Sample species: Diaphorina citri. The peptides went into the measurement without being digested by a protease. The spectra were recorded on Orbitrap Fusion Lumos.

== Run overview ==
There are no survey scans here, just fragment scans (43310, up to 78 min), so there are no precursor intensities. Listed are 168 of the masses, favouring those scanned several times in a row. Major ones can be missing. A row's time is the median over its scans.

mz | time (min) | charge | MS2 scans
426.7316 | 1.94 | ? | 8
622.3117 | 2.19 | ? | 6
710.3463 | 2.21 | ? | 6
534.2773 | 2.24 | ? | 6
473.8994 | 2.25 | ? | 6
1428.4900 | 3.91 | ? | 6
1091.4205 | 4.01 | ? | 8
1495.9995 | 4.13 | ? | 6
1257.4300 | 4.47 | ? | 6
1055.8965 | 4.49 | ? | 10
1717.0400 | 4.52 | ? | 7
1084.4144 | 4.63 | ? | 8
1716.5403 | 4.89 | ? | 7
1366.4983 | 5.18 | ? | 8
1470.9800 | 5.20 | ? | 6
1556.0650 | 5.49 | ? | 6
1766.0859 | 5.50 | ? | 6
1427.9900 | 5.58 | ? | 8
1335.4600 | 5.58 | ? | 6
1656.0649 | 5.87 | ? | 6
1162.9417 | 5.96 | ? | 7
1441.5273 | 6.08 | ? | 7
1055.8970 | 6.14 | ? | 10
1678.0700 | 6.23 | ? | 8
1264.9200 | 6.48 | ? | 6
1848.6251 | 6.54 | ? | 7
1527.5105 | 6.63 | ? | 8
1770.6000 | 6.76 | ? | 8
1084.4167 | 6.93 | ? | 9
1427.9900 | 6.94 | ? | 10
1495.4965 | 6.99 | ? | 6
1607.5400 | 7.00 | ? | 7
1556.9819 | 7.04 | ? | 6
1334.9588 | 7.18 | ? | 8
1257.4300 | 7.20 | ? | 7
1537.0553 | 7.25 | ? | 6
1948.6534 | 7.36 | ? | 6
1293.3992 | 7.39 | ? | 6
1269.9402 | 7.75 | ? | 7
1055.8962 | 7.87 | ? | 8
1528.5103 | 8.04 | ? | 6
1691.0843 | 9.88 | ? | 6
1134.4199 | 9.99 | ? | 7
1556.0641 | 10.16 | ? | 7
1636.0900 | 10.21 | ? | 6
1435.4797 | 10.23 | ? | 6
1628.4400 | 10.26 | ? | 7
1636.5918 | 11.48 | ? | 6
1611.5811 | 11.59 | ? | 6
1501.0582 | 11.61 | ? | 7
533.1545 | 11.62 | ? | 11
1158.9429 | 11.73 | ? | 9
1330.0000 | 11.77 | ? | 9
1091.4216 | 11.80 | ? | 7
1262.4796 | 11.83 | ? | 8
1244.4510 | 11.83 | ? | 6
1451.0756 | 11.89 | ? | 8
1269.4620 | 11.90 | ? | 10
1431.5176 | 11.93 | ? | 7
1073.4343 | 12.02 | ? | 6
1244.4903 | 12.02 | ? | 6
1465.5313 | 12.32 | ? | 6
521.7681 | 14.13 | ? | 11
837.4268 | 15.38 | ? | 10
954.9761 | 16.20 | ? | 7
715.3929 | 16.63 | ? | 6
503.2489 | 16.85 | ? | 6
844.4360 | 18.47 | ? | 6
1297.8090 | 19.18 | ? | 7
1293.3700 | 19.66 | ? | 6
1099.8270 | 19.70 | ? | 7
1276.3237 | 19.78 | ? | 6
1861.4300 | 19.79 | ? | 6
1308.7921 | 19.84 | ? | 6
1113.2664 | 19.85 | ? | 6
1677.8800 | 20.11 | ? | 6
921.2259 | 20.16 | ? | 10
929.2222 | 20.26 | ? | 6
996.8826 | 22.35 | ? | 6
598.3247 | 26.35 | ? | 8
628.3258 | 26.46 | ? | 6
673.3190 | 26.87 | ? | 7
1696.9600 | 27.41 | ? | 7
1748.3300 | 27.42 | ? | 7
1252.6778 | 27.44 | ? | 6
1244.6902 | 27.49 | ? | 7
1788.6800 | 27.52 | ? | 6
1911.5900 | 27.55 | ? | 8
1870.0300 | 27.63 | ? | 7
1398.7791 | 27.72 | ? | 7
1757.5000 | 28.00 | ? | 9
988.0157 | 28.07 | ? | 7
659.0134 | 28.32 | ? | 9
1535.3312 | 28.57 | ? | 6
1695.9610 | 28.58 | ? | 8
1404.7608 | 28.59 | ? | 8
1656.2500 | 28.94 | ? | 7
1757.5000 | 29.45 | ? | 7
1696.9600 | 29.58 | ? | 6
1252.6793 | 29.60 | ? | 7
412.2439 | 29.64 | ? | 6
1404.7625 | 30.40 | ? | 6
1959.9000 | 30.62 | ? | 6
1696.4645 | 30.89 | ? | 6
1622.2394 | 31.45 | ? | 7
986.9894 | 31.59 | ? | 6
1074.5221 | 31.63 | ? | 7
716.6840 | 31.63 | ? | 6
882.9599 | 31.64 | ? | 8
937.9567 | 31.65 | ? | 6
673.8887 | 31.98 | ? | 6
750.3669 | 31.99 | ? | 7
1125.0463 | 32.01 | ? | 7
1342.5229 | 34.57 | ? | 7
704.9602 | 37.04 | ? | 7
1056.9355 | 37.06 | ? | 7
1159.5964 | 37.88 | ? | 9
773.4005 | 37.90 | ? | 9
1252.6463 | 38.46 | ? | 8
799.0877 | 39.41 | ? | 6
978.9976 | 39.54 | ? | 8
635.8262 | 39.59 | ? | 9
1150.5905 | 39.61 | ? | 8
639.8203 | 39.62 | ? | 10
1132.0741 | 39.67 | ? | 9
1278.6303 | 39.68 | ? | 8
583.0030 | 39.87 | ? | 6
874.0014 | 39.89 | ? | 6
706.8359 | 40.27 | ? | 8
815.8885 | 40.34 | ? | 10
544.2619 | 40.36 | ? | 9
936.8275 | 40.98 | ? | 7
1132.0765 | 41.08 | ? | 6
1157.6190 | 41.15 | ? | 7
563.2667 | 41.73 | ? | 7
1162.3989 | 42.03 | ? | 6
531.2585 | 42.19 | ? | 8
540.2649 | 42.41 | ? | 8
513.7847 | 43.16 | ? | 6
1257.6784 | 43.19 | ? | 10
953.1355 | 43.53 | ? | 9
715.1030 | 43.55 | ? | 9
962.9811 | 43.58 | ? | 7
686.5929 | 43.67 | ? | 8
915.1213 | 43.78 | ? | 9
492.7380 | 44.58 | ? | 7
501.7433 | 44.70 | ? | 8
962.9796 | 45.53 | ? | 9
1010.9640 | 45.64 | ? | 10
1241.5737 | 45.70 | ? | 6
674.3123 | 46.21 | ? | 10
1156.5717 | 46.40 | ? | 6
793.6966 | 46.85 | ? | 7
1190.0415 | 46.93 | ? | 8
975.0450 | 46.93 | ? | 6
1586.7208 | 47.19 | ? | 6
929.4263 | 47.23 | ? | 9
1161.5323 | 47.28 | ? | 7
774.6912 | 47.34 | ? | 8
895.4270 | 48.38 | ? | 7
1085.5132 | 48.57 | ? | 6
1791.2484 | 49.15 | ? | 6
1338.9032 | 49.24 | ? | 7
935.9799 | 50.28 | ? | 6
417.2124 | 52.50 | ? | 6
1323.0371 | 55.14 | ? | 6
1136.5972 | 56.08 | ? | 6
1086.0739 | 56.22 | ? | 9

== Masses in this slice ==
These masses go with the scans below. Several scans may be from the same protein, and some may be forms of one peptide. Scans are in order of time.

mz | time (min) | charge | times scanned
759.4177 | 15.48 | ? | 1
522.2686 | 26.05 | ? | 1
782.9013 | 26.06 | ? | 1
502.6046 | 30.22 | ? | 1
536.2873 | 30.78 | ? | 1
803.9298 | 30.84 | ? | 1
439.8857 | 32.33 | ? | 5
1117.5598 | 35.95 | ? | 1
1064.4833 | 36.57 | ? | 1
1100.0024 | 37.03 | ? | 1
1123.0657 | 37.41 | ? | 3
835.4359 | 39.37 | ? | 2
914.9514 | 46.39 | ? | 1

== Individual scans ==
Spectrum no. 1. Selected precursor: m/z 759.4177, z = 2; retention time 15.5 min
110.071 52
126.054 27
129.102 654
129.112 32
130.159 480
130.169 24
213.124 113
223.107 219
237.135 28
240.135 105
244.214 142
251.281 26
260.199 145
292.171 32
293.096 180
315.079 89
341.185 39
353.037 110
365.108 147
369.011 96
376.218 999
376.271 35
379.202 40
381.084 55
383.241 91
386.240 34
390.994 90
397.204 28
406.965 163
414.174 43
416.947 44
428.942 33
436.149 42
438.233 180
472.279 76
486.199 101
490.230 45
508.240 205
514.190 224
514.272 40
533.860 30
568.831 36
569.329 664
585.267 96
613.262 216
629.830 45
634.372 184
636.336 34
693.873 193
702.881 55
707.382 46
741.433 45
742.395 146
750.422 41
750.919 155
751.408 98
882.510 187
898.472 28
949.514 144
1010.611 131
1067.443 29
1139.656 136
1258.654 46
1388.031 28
Peptide: SYKEKANKPPDKL
Confidence in the match: 99%
Protein: Uncharacterized protein LOC103506424 (LOC103506424, A0A1S4E861)
Assigned peaks: [(569.33, "y5+"), (223.11, "a2+"), (508.24, "b4+"), (693.87, "b12++"), (882.51, "y8+"), (634.37, "y11++"), (750.92, "precursor-NH3++"), (260.20, "y2+"), (949.51, "b8+"), (1139.66, "y10+"), (1010.61, "y9+"), (472.28, "y4+"), (1258.65, "b11+"), (707.38, "b6+"), (490.23, "b4-H2O+"), (629.83, "b11++"), (750.42, "precursor-H2O++"), (379.20, "b3+"), (341.19, "internal PDK"), (386.24, "internal KEK"), (636.34, "b5+")]

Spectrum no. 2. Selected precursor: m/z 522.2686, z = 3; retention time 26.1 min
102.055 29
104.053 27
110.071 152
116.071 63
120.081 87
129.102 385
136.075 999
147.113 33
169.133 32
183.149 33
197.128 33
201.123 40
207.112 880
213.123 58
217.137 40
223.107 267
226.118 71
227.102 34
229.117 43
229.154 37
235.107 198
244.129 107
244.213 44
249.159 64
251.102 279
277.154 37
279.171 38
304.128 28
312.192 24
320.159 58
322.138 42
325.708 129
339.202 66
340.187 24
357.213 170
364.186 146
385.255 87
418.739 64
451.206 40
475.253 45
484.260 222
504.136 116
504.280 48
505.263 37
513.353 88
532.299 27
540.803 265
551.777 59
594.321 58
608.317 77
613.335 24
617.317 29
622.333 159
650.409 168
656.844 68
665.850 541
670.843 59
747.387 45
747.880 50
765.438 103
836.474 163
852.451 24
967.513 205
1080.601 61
Peptide: AYSYIMADHKRLP
Confidence in the match: 99%
Protein: Allatostatins (LOC103513243, A0A2U9PG55)
Assigned peaks: [(136.08, "immonium Y"), (207.11, "a2+"), (665.85, "y11++"), (251.10, "internal YS"), (223.11, "internal YS-CO"), (540.80, "y9++"), (484.26, "y8++"), (967.51, "y8+"), (235.11, "b2+"), (650.41, "y5+"), (836.47, "y7+"), (622.33, "y10++"), (110.07, "immonium H"), (364.19, "internal SYI"), (325.71, "y5++"), (765.44, "y6+"), (513.35, "y4+"), (385.26, "y3+"), (656.84, "y11-H2O++"), (418.74, "y7++"), (249.16, "internal YI-CO"), (116.07, "y1+"), (1080.60, "y9+"), (475.25, "y8-H2O++"), (747.39, "y12++"), (322.14, "b3+"), (277.15, "internal YI"), (229.15, "y2+"), (304.13, "b3-H2O+"), (104.05, "immonium M")]

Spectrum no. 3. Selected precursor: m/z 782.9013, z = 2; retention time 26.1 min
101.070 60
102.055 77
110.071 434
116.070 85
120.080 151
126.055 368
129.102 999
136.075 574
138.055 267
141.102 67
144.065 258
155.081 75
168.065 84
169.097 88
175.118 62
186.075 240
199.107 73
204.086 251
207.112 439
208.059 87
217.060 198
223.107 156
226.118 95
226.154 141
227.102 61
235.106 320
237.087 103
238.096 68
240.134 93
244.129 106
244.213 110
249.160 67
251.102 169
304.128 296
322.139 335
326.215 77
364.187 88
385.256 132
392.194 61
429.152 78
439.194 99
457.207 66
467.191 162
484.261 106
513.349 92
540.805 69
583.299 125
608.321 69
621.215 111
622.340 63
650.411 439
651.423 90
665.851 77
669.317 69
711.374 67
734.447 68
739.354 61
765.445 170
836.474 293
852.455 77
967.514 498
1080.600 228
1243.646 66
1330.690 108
The same neutral mass as scan 2, at another charge and at about the same time. Shared peaks include that scan's y6+, y7+, y8+, y8++, y9+, y9++, y10++ and y11++.
Peptide: AYSYIMADHKRLP
Confidence in the match: 99%
Protein: Allatostatins (LOC103513243, A0A2U9PG55)
Assigned peaks: [(136.08, "immonium Y"), (967.51, "y8+"), (650.41, "y5+"), (207.11, "a2+"), (110.07, "immonium H"), (322.14, "b3+"), (235.11, "b2+"), (304.13, "b3-H2O+"), (836.47, "y7+"), (1080.60, "y9+"), (765.45, "y6+"), (251.10, "internal YS"), (467.19, "b4-H2O+"), (223.11, "internal YS-CO"), (385.26, "y3+"), (1330.69, "y11+"), (484.26, "y8++"), (513.35, "y4+"), (364.19, "internal SYI"), (116.07, "y1+"), (665.85, "y11++"), (540.81, "y9++"), (1243.65, "y10+"), (622.34, "y10++")]

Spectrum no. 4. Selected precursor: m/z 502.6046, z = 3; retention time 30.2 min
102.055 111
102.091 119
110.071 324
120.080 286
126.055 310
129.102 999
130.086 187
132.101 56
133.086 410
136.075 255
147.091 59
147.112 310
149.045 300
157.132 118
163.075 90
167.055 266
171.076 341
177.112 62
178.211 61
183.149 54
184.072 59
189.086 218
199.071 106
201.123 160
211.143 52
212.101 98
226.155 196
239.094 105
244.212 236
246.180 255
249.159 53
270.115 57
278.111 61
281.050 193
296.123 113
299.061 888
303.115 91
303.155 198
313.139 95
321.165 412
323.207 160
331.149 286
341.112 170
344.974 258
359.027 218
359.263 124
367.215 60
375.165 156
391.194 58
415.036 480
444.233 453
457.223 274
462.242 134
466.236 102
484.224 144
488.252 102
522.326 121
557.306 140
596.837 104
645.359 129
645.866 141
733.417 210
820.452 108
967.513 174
Peptide: ESPPKFSPNYIVK
Confidence in the match: 99%
Protein: Cysteine proteinase COT44-like (LOC103506723, A0A1S3CWP8)
Assigned peaks: [(129.10, "y1-H2O+"), (147.11, "y1+"), (120.08, "immonium F"), (246.18, "y2+"), (136.08, "immonium Y"), (189.09, "a2+"), (733.42, "y6+"), (130.09, "y1-NH3+"), (967.51, "y8+"), (323.21, "internal PPK"), (375.17, "internal PNY"), (484.22, "b9-NH3++"), (645.87, "y11++ iso1"), (557.31, "internal PPKFS"), (645.36, "y11++"), (359.26, "y3+"), (522.33, "y4+"), (296.12, "b3-H2O+"), (102.06, "a1+"), (820.45, "y7+"), (199.07, "b2-H2O+"), (596.84, "y10++"), (367.22, "y6++"), (391.19, "internal NYI")]

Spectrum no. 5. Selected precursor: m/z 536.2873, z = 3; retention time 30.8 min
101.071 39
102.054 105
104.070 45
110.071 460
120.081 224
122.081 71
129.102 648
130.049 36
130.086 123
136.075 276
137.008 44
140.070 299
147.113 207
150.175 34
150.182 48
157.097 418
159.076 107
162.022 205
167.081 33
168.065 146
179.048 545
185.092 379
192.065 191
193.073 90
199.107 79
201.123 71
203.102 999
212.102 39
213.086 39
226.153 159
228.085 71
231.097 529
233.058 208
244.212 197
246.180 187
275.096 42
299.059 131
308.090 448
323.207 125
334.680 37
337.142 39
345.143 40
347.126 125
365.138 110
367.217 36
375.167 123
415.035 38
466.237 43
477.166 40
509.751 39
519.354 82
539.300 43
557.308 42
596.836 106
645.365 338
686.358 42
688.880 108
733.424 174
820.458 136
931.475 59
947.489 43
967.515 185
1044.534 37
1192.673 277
Compared with scan 4, the neutral mass is about 101.05 Da heavier. The peaks in common include scan 4's y1+, y2+, y6+, y6++, y7+, y8+, y10++ and y11++.
Peptide: TESPPKFSPNYIVK
Confidence in the match: 99%
Protein: Cysteine proteinase COT44-like (LOC103506723, A0A1S3CWP8)
Assigned peaks: [(203.10, "a2+"), (129.10, "y1-H2O+"), (231.10, "b2+"), (645.37, "y11++"), (1192.67, "y10+"), (136.08, "immonium Y"), (120.08, "immonium F"), (147.11, "y1+"), (246.18, "y2+"), (967.52, "y8+"), (733.42, "y6+"), (820.46, "y7+"), (323.21, "internal PPK"), (130.09, "y1-NH3+"), (375.17, "internal PNY"), (688.88, "y12++"), (596.84, "y10++"), (102.05, "immonium E"), (539.30, "y9-H2O++"), (557.31, "internal PPKFS"), (213.09, "b2-H2O+"), (367.22, "y6++")]

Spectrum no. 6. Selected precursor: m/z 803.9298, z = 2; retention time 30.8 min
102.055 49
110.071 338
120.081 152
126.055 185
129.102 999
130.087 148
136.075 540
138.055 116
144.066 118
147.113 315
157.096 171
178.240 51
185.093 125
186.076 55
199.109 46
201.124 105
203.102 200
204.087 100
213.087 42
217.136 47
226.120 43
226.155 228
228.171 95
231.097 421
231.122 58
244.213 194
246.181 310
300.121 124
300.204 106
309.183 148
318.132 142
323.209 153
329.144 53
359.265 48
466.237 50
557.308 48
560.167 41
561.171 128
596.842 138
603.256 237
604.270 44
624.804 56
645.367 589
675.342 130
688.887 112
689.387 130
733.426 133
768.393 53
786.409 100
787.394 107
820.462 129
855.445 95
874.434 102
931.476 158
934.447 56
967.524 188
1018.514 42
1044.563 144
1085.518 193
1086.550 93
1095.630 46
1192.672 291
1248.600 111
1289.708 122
Same neutral mass as scan 5, at another charge and at about the same time. The peaks in common include that scan's y2+, y6+, y7+, y8+, y10+, y10++, y11++ and y12++.
Peptide: TESPPKFSPNYIVK
Confidence in the match: 99%
Protein: Cysteine proteinase COT44-like (LOC103506723, A0A1S3CWP8)
Assigned peaks: [(129.10, "y1-H2O+"), (645.37, "y11++"), (136.08, "immonium Y"), (231.10, "b2+"), (147.11, "y1+"), (246.18, "y2+"), (1192.67, "y10+"), (226.16, "internal PK"), (203.10, "a2+"), (1085.52, "b10+"), (967.52, "y8+"), (157.10, "internal SP-CO"), (323.21, "internal PPK"), (120.08, "immonium F"), (130.09, "y1-NH3+"), (318.13, "b3+"), (596.84, "y10++"), (733.43, "y6+"), (689.39, "y12++ iso1"), (820.46, "y7+"), (185.09, "internal SP"), (300.12, "b3-H2O+"), (1289.71, "y11+"), (688.89, "y12++"), (1248.60, "b11+"), (787.39, "b7+"), (874.43, "b8+"), (228.17, "y2-H2O+"), (624.80, "b11++"), (102.06, "immonium E"), (557.31, "internal PPKFS"), (359.27, "y3+"), (1095.63, "y9+"), (213.09, "b2-H2O+")]

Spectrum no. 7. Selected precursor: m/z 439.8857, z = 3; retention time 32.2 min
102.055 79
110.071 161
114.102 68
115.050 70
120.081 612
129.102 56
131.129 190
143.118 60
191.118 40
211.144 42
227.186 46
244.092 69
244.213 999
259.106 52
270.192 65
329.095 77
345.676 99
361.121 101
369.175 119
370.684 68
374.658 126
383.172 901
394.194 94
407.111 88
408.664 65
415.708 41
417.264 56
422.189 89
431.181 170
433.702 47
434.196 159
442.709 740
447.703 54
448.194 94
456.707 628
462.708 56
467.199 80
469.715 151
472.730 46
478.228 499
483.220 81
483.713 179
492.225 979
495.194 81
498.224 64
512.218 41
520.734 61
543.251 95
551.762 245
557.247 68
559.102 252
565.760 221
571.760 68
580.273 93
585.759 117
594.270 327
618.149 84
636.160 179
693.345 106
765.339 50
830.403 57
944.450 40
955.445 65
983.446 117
Peptide: GGENHNRFAFGI-(-0.98)
Confidence in the match: 99%
Protein: Allatostatins (LOC103513243, A0A2U9PG55)
Assigned peaks: [(492.23, "b9++"), (383.17, "b7++"), (456.71, "b8++"), (120.08, "immonium F"), (594.27, "b11++"), (565.76, "b10++"), (483.71, "b9-NH3++"), (110.07, "immonium H"), (374.66, "b7-NH3++"), (983.45, "b9+"), (585.76, "b11-NH3++"), (448.19, "b8-NH3++"), (495.19, "b5+"), (483.22, "b9-H2O++"), (467.20, "a5+"), (102.06, "immonium E"), (115.05, "b2+"), (244.09, "b3+"), (557.25, "b10-NH3++"), (955.45, "a9+"), (447.70, "b8-H2O++"), (765.34, "b7+")]

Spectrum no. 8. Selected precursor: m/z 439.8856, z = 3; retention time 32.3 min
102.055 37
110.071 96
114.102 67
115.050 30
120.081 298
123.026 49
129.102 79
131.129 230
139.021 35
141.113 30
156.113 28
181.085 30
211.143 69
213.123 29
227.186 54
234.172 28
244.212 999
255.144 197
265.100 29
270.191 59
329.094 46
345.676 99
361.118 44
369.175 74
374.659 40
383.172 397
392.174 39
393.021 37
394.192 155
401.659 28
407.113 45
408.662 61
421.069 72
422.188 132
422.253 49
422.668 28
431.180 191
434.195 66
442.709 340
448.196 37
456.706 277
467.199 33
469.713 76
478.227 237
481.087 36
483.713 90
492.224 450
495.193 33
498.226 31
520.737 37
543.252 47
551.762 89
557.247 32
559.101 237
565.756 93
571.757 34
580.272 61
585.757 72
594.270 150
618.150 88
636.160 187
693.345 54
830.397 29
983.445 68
Same precursor as scan 7 and at about the same time. Recurring here: that scan's b2+, b5+, b7++, b8++, b9+, b9++, b10++ and b11++.
Peptide: GGENHNRFAFGI-(-0.98)
Confidence in the match: 99%
Protein: Allatostatins (LOC103513243, A0A2U9PG55)
Assigned peaks: [(492.22, "b9++"), (383.17, "b7++"), (120.08, "immonium F"), (456.71, "b8++"), (594.27, "b11++"), (110.07, "immonium H"), (565.76, "b10++"), (483.71, "b9-NH3++"), (585.76, "b11-NH3++"), (983.45, "b9+"), (374.66, "b7-NH3++"), (102.06, "immonium E"), (448.20, "b8-NH3++"), (495.19, "b5+"), (467.20, "a5+"), (557.25, "b10-NH3++"), (115.05, "b2+")]

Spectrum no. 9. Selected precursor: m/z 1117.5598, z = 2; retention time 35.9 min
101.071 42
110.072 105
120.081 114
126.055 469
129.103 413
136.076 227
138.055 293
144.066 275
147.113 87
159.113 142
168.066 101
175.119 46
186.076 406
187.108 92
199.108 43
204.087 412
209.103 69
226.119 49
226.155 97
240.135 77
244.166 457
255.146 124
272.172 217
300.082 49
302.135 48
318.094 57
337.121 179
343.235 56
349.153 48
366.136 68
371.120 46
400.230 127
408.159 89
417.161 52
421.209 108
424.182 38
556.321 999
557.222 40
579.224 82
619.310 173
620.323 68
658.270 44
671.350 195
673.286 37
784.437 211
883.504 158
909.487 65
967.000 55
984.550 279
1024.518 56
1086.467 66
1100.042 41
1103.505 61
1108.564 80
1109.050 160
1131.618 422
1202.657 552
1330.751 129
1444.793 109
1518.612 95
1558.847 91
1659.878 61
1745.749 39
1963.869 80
Peptide: SVDDSATNNKAFTVLDGVQPR
Confidence in the match: 99%
Protein: Integral membrane protein 2 (LOC103514278, A0A1S3D9Z0)
Assigned peaks: [(556.32, "y5+"), (1202.66, "y11+"), (1131.62, "y10+"), (984.55, "y9+"), (272.17, "y2+"), (784.44, "y7+"), (671.35, "y6+"), (1109.05, "precursor-NH3++"), (883.50, "y8+"), (159.11, "a2+"), (1330.75, "y12+"), (400.23, "y3+"), (255.15, "y2-NH3+"), (120.08, "immonium F"), (1444.79, "y13+"), (187.11, "b2+"), (1558.85, "y14+"), (1108.56, "precursor-H2O++"), (1086.47, "b11-NH3+"), (909.49, "y17++"), (1103.51, "b11+"), (1659.88, "y15+"), (318.09, "internal DDS"), (1024.52, "y19++"), (967.00, "y18++"), (417.16, "b4+"), (300.08, "internal DDS-H2O"), (226.12, "internal QP"), (302.14, "b3+"), (175.12, "y1+"), (658.27, "b7-H2O+"), (101.07, "immonium Q"), (557.22, "b6-H2O+")]

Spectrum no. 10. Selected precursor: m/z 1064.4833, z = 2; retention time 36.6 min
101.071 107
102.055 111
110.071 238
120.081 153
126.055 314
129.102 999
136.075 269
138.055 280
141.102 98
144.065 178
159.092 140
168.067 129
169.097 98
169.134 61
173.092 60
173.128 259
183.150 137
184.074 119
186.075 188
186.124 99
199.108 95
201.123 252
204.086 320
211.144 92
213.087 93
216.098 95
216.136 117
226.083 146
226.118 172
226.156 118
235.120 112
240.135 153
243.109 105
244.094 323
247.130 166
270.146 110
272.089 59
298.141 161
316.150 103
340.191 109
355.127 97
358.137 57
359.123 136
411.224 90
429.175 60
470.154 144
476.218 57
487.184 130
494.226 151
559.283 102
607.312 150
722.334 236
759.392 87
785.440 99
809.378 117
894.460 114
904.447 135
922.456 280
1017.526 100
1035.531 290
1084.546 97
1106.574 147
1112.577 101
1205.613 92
Peptide: YSKDLDSLLADQNEDSSID
Confidence in the match: 90%
Protein: Allatostatins (LOC103513243, A0A2U9PG55)
Assigned peaks: [(1035.53, "b9+"), (922.46, "b8+"), (136.08, "immonium Y"), (722.33, "b6+"), (247.13, "y2+"), (494.23, "b4+"), (607.31, "b5+"), (1106.57, "b10+"), (359.12, "internal NED"), (904.45, "b8-H2O+"), (809.38, "b7+"), (894.46, "a8+"), (102.06, "immonium E"), (101.07, "immonium Q"), (316.15, "y3-H2O+"), (1017.53, "b9-H2O+"), (429.18, "internal ADQN"), (476.22, "b4-H2O+"), (358.14, "internal DQN")]

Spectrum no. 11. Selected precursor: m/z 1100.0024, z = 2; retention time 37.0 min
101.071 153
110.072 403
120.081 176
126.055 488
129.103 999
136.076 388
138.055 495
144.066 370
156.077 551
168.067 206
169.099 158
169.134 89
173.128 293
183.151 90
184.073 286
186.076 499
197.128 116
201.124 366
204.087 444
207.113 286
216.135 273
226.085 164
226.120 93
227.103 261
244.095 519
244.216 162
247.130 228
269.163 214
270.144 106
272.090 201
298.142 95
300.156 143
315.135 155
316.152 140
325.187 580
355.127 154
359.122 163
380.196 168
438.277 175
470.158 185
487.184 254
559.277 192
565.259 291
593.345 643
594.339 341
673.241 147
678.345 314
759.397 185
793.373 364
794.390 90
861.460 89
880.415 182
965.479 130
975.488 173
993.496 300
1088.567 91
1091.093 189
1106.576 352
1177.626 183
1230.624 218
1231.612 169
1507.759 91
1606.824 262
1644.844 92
Compared with scan 10, this peptide measures about 71.04 Da heavier. Recurring here: that scan's y2+. Shifted by that mass: that scan's b4+ to 565.26 (b5+ here), b5+ to 678.35 (b6+ here), b6+ to 793.37 (b7+ here), b7+ to 880.42 (b8+ here), b8+ to 993.50 (b9+ here).
Peptide: AYSKDLDSLLADQNEDSSID
Confidence in the match: 90%
Protein: Allatostatins (LOC103513243, A0A2U9PG55)
Assigned peaks: [(136.08, "immonium Y"), (793.37, "b7+"), (1106.58, "b10+"), (678.35, "b6+"), (993.50, "b9+"), (565.26, "b5+"), (207.11, "a2+"), (487.18, "internal DQNE"), (247.13, "y2+"), (1177.63, "b11+"), (880.42, "b8+"), (975.49, "b9-H2O+"), (359.12, "internal NED"), (101.07, "immonium Q"), (300.16, "internal LAD"), (316.15, "y3-H2O+"), (1088.57, "b10-H2O+")]

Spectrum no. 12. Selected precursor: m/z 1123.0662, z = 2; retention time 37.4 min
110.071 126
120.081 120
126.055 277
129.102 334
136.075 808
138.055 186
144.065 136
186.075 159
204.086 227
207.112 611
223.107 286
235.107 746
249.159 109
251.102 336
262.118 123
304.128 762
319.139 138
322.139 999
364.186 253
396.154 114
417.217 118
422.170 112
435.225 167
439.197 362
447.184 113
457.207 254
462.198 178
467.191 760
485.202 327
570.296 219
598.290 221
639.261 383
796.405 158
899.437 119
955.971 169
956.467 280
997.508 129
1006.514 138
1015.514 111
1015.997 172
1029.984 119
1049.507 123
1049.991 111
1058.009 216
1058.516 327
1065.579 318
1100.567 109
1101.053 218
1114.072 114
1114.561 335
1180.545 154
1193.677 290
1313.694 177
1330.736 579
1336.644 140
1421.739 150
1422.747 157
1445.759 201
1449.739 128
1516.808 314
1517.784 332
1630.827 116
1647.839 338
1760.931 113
Relative to scan 3, this peptide measures about 680.33 Da heavier. Shared peaks include scan 3's b2+ and b3+. Shifted by that mass: scan 3's y1+ to 796.41 (y7+ here), y3+ to 1065.58 (y9+ here), y4+ to 1193.68 (y10+ here), y5+ to 1330.74 (y11+ here), y6+ to 1445.76 (y12+ here).
Peptide: AYSYIMADHKRLPSYNFGL-(-0.98)
Confidence in the match: 99%
Protein: Allatostatins (LOC103513243, A0A2U9PG55)
Assigned peaks: [(322.14, "b3+"), (136.08, "immonium Y"), (304.13, "b3-H2O+"), (467.19, "b4-H2O+"), (235.11, "b2+"), (207.11, "a2+"), (1330.74, "y11+"), (1647.84, "y14+"), (251.10, "internal YS"), (1058.52, "b18++ iso1"), (485.20, "b4+"), (1065.58, "y9+"), (1516.81, "y13+"), (1193.68, "y10+"), (223.11, "internal YS-CO"), (956.47, "b16++ iso1"), (457.21, "a4+"), (364.19, "internal SYI"), (598.29, "b5+"), (570.30, "a5+"), (1058.01, "b18++"), (1445.76, "y12+"), (462.20, "internal PSYN"), (955.97, "b16++"), (796.41, "y7+"), (1422.75, "a12+ iso1"), (1180.55, "b10+"), (1421.74, "a12+"), (1336.64, "b11+"), (319.14, "internal NFG"), (997.51, "y17-NH3++"), (1449.74, "b12+"), (110.07, "immonium H"), (262.12, "internal NF"), (120.08, "immonium F"), (1630.83, "y14-NH3+"), (1760.93, "y15+")]

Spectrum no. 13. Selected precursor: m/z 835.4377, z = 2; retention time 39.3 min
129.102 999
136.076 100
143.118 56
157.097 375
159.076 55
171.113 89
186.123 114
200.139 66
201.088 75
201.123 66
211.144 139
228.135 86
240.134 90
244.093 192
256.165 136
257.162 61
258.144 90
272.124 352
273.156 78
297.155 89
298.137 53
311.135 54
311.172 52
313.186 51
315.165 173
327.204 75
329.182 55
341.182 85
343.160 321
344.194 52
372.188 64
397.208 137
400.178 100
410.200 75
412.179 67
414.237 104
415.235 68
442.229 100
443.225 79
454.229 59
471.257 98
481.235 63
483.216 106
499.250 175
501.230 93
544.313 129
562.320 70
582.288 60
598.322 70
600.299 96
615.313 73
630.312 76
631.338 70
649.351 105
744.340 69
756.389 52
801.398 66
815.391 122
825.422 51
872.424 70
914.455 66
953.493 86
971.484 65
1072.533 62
Peptide: NLQQSKGQSQKAQQP
Confidence in the match: 20%
Lower-ranked matches: KAEGDNPLEIRWKN (prob. 10%)
Protein: Uncharacterized protein LOC103512652 (LOC103512652, A0A1S4EFL3), if the peptide is right
Assigned peaks for the leading candidate: [(228.14, "b2+"), (953.49, "b9-H2O+"), (443.23, "y4+"), (200.14, "a2+"), (914.46, "y8+"), (971.48, "b9+"), (372.19, "y3+"), (756.39, "b7+")]

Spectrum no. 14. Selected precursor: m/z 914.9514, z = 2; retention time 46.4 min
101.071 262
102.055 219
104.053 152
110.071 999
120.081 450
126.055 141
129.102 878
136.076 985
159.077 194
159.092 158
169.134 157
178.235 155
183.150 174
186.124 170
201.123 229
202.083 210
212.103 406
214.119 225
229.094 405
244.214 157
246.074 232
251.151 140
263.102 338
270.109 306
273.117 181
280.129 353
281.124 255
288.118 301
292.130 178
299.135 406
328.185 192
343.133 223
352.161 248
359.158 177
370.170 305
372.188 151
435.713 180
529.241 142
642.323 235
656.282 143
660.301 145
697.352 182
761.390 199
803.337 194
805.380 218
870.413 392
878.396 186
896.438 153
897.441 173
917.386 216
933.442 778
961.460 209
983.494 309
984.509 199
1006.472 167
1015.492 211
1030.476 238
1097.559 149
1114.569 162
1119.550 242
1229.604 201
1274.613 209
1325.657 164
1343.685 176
Peptide: ASEAPVGEHQIMSLVNF
Confidence in the match: 99%
Protein: Uncharacterized protein LOC113470385 (LOC113470385, A0A3Q0JCA4)
Assigned peaks: [(110.07, "immonium H"), (120.08, "immonium F"), (870.41, "y16-H2O++"), (280.13, "y2+"), (263.10, "y2-NH3+"), (270.11, "b3-H2O+"), (288.12, "b3+"), (101.07, "immonium Q"), (1119.55, "b11+"), (102.06, "immonium E"), (1274.61, "y11+"), (159.08, "b2+"), (878.40, "b9+"), (359.16, "b4+"), (1006.47, "b10+"), (104.05, "immonium M"), (660.30, "b13-H2O++")]

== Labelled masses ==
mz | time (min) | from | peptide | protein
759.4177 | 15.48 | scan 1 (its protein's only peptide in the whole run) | SYKEKANKPPDKL | Uncharacterized protein LOC103506424 (A0A1S4E861) (rests on one peptide)
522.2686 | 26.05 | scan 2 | AYSYIMADHKRLP | Allatostatins (A0A2U9PG55)
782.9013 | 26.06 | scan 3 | AYSYIMADHKRLP | Allatostatins (A0A2U9PG55)
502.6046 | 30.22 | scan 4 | ESPPKFSPNYIVK | Cysteine proteinase COT44-like (A0A1S3CWP8)
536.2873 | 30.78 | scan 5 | TESPPKFSPNYIVK | Cysteine proteinase COT44-like (A0A1S3CWP8)
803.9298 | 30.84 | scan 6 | TESPPKFSPNYIVK | Cysteine proteinase COT44-like (A0A1S3CWP8)
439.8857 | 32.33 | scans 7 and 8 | GGENHNRFAFGI-(-0.98) | Allatostatins (A0A2U9PG55)
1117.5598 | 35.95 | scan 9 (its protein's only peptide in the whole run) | SVDDSATNNKAFTVLDGVQPR | Integral membrane protein 2 (A0A1S3D9Z0) (rests on one peptide)
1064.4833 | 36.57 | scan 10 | YSKDLDSLLADQNEDSSID | Allatostatins (A0A2U9PG55)
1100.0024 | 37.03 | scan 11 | AYSKDLDSLLADQNEDSSID | Allatostatins (A0A2U9PG55)
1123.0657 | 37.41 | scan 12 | AYSYIMADHKRLPSYNFGL-(-0.98) | Allatostatins (A0A2U9PG55)
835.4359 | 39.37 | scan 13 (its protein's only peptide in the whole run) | NLQQSKGQSQKAQQP (only a guess) | Uncharacterized protein LOC103512652 (A0A1S4EFL3), if the peptide is right (rests on one peptide)
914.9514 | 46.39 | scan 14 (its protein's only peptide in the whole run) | ASEAPVGEHQIMSLVNF | Uncharacterized protein LOC113470385 (A0A3Q0JCA4) (rests on one peptide)

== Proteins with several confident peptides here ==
- Scans 2, 3, 7, 8, 10, 11 and 12: 5 peptides of Allatostatins (LOC103513243, A0A2U9PG55). These scans cover residues 41-59, 79-98 and 136-147 of its 181 residues.
- Scans 4, 5 and 6: 2 peptides of Cysteine proteinase COT44-like (LOC103506723, A0A1S3CWP8). These scans cover residues 12-25 of its 159 residues.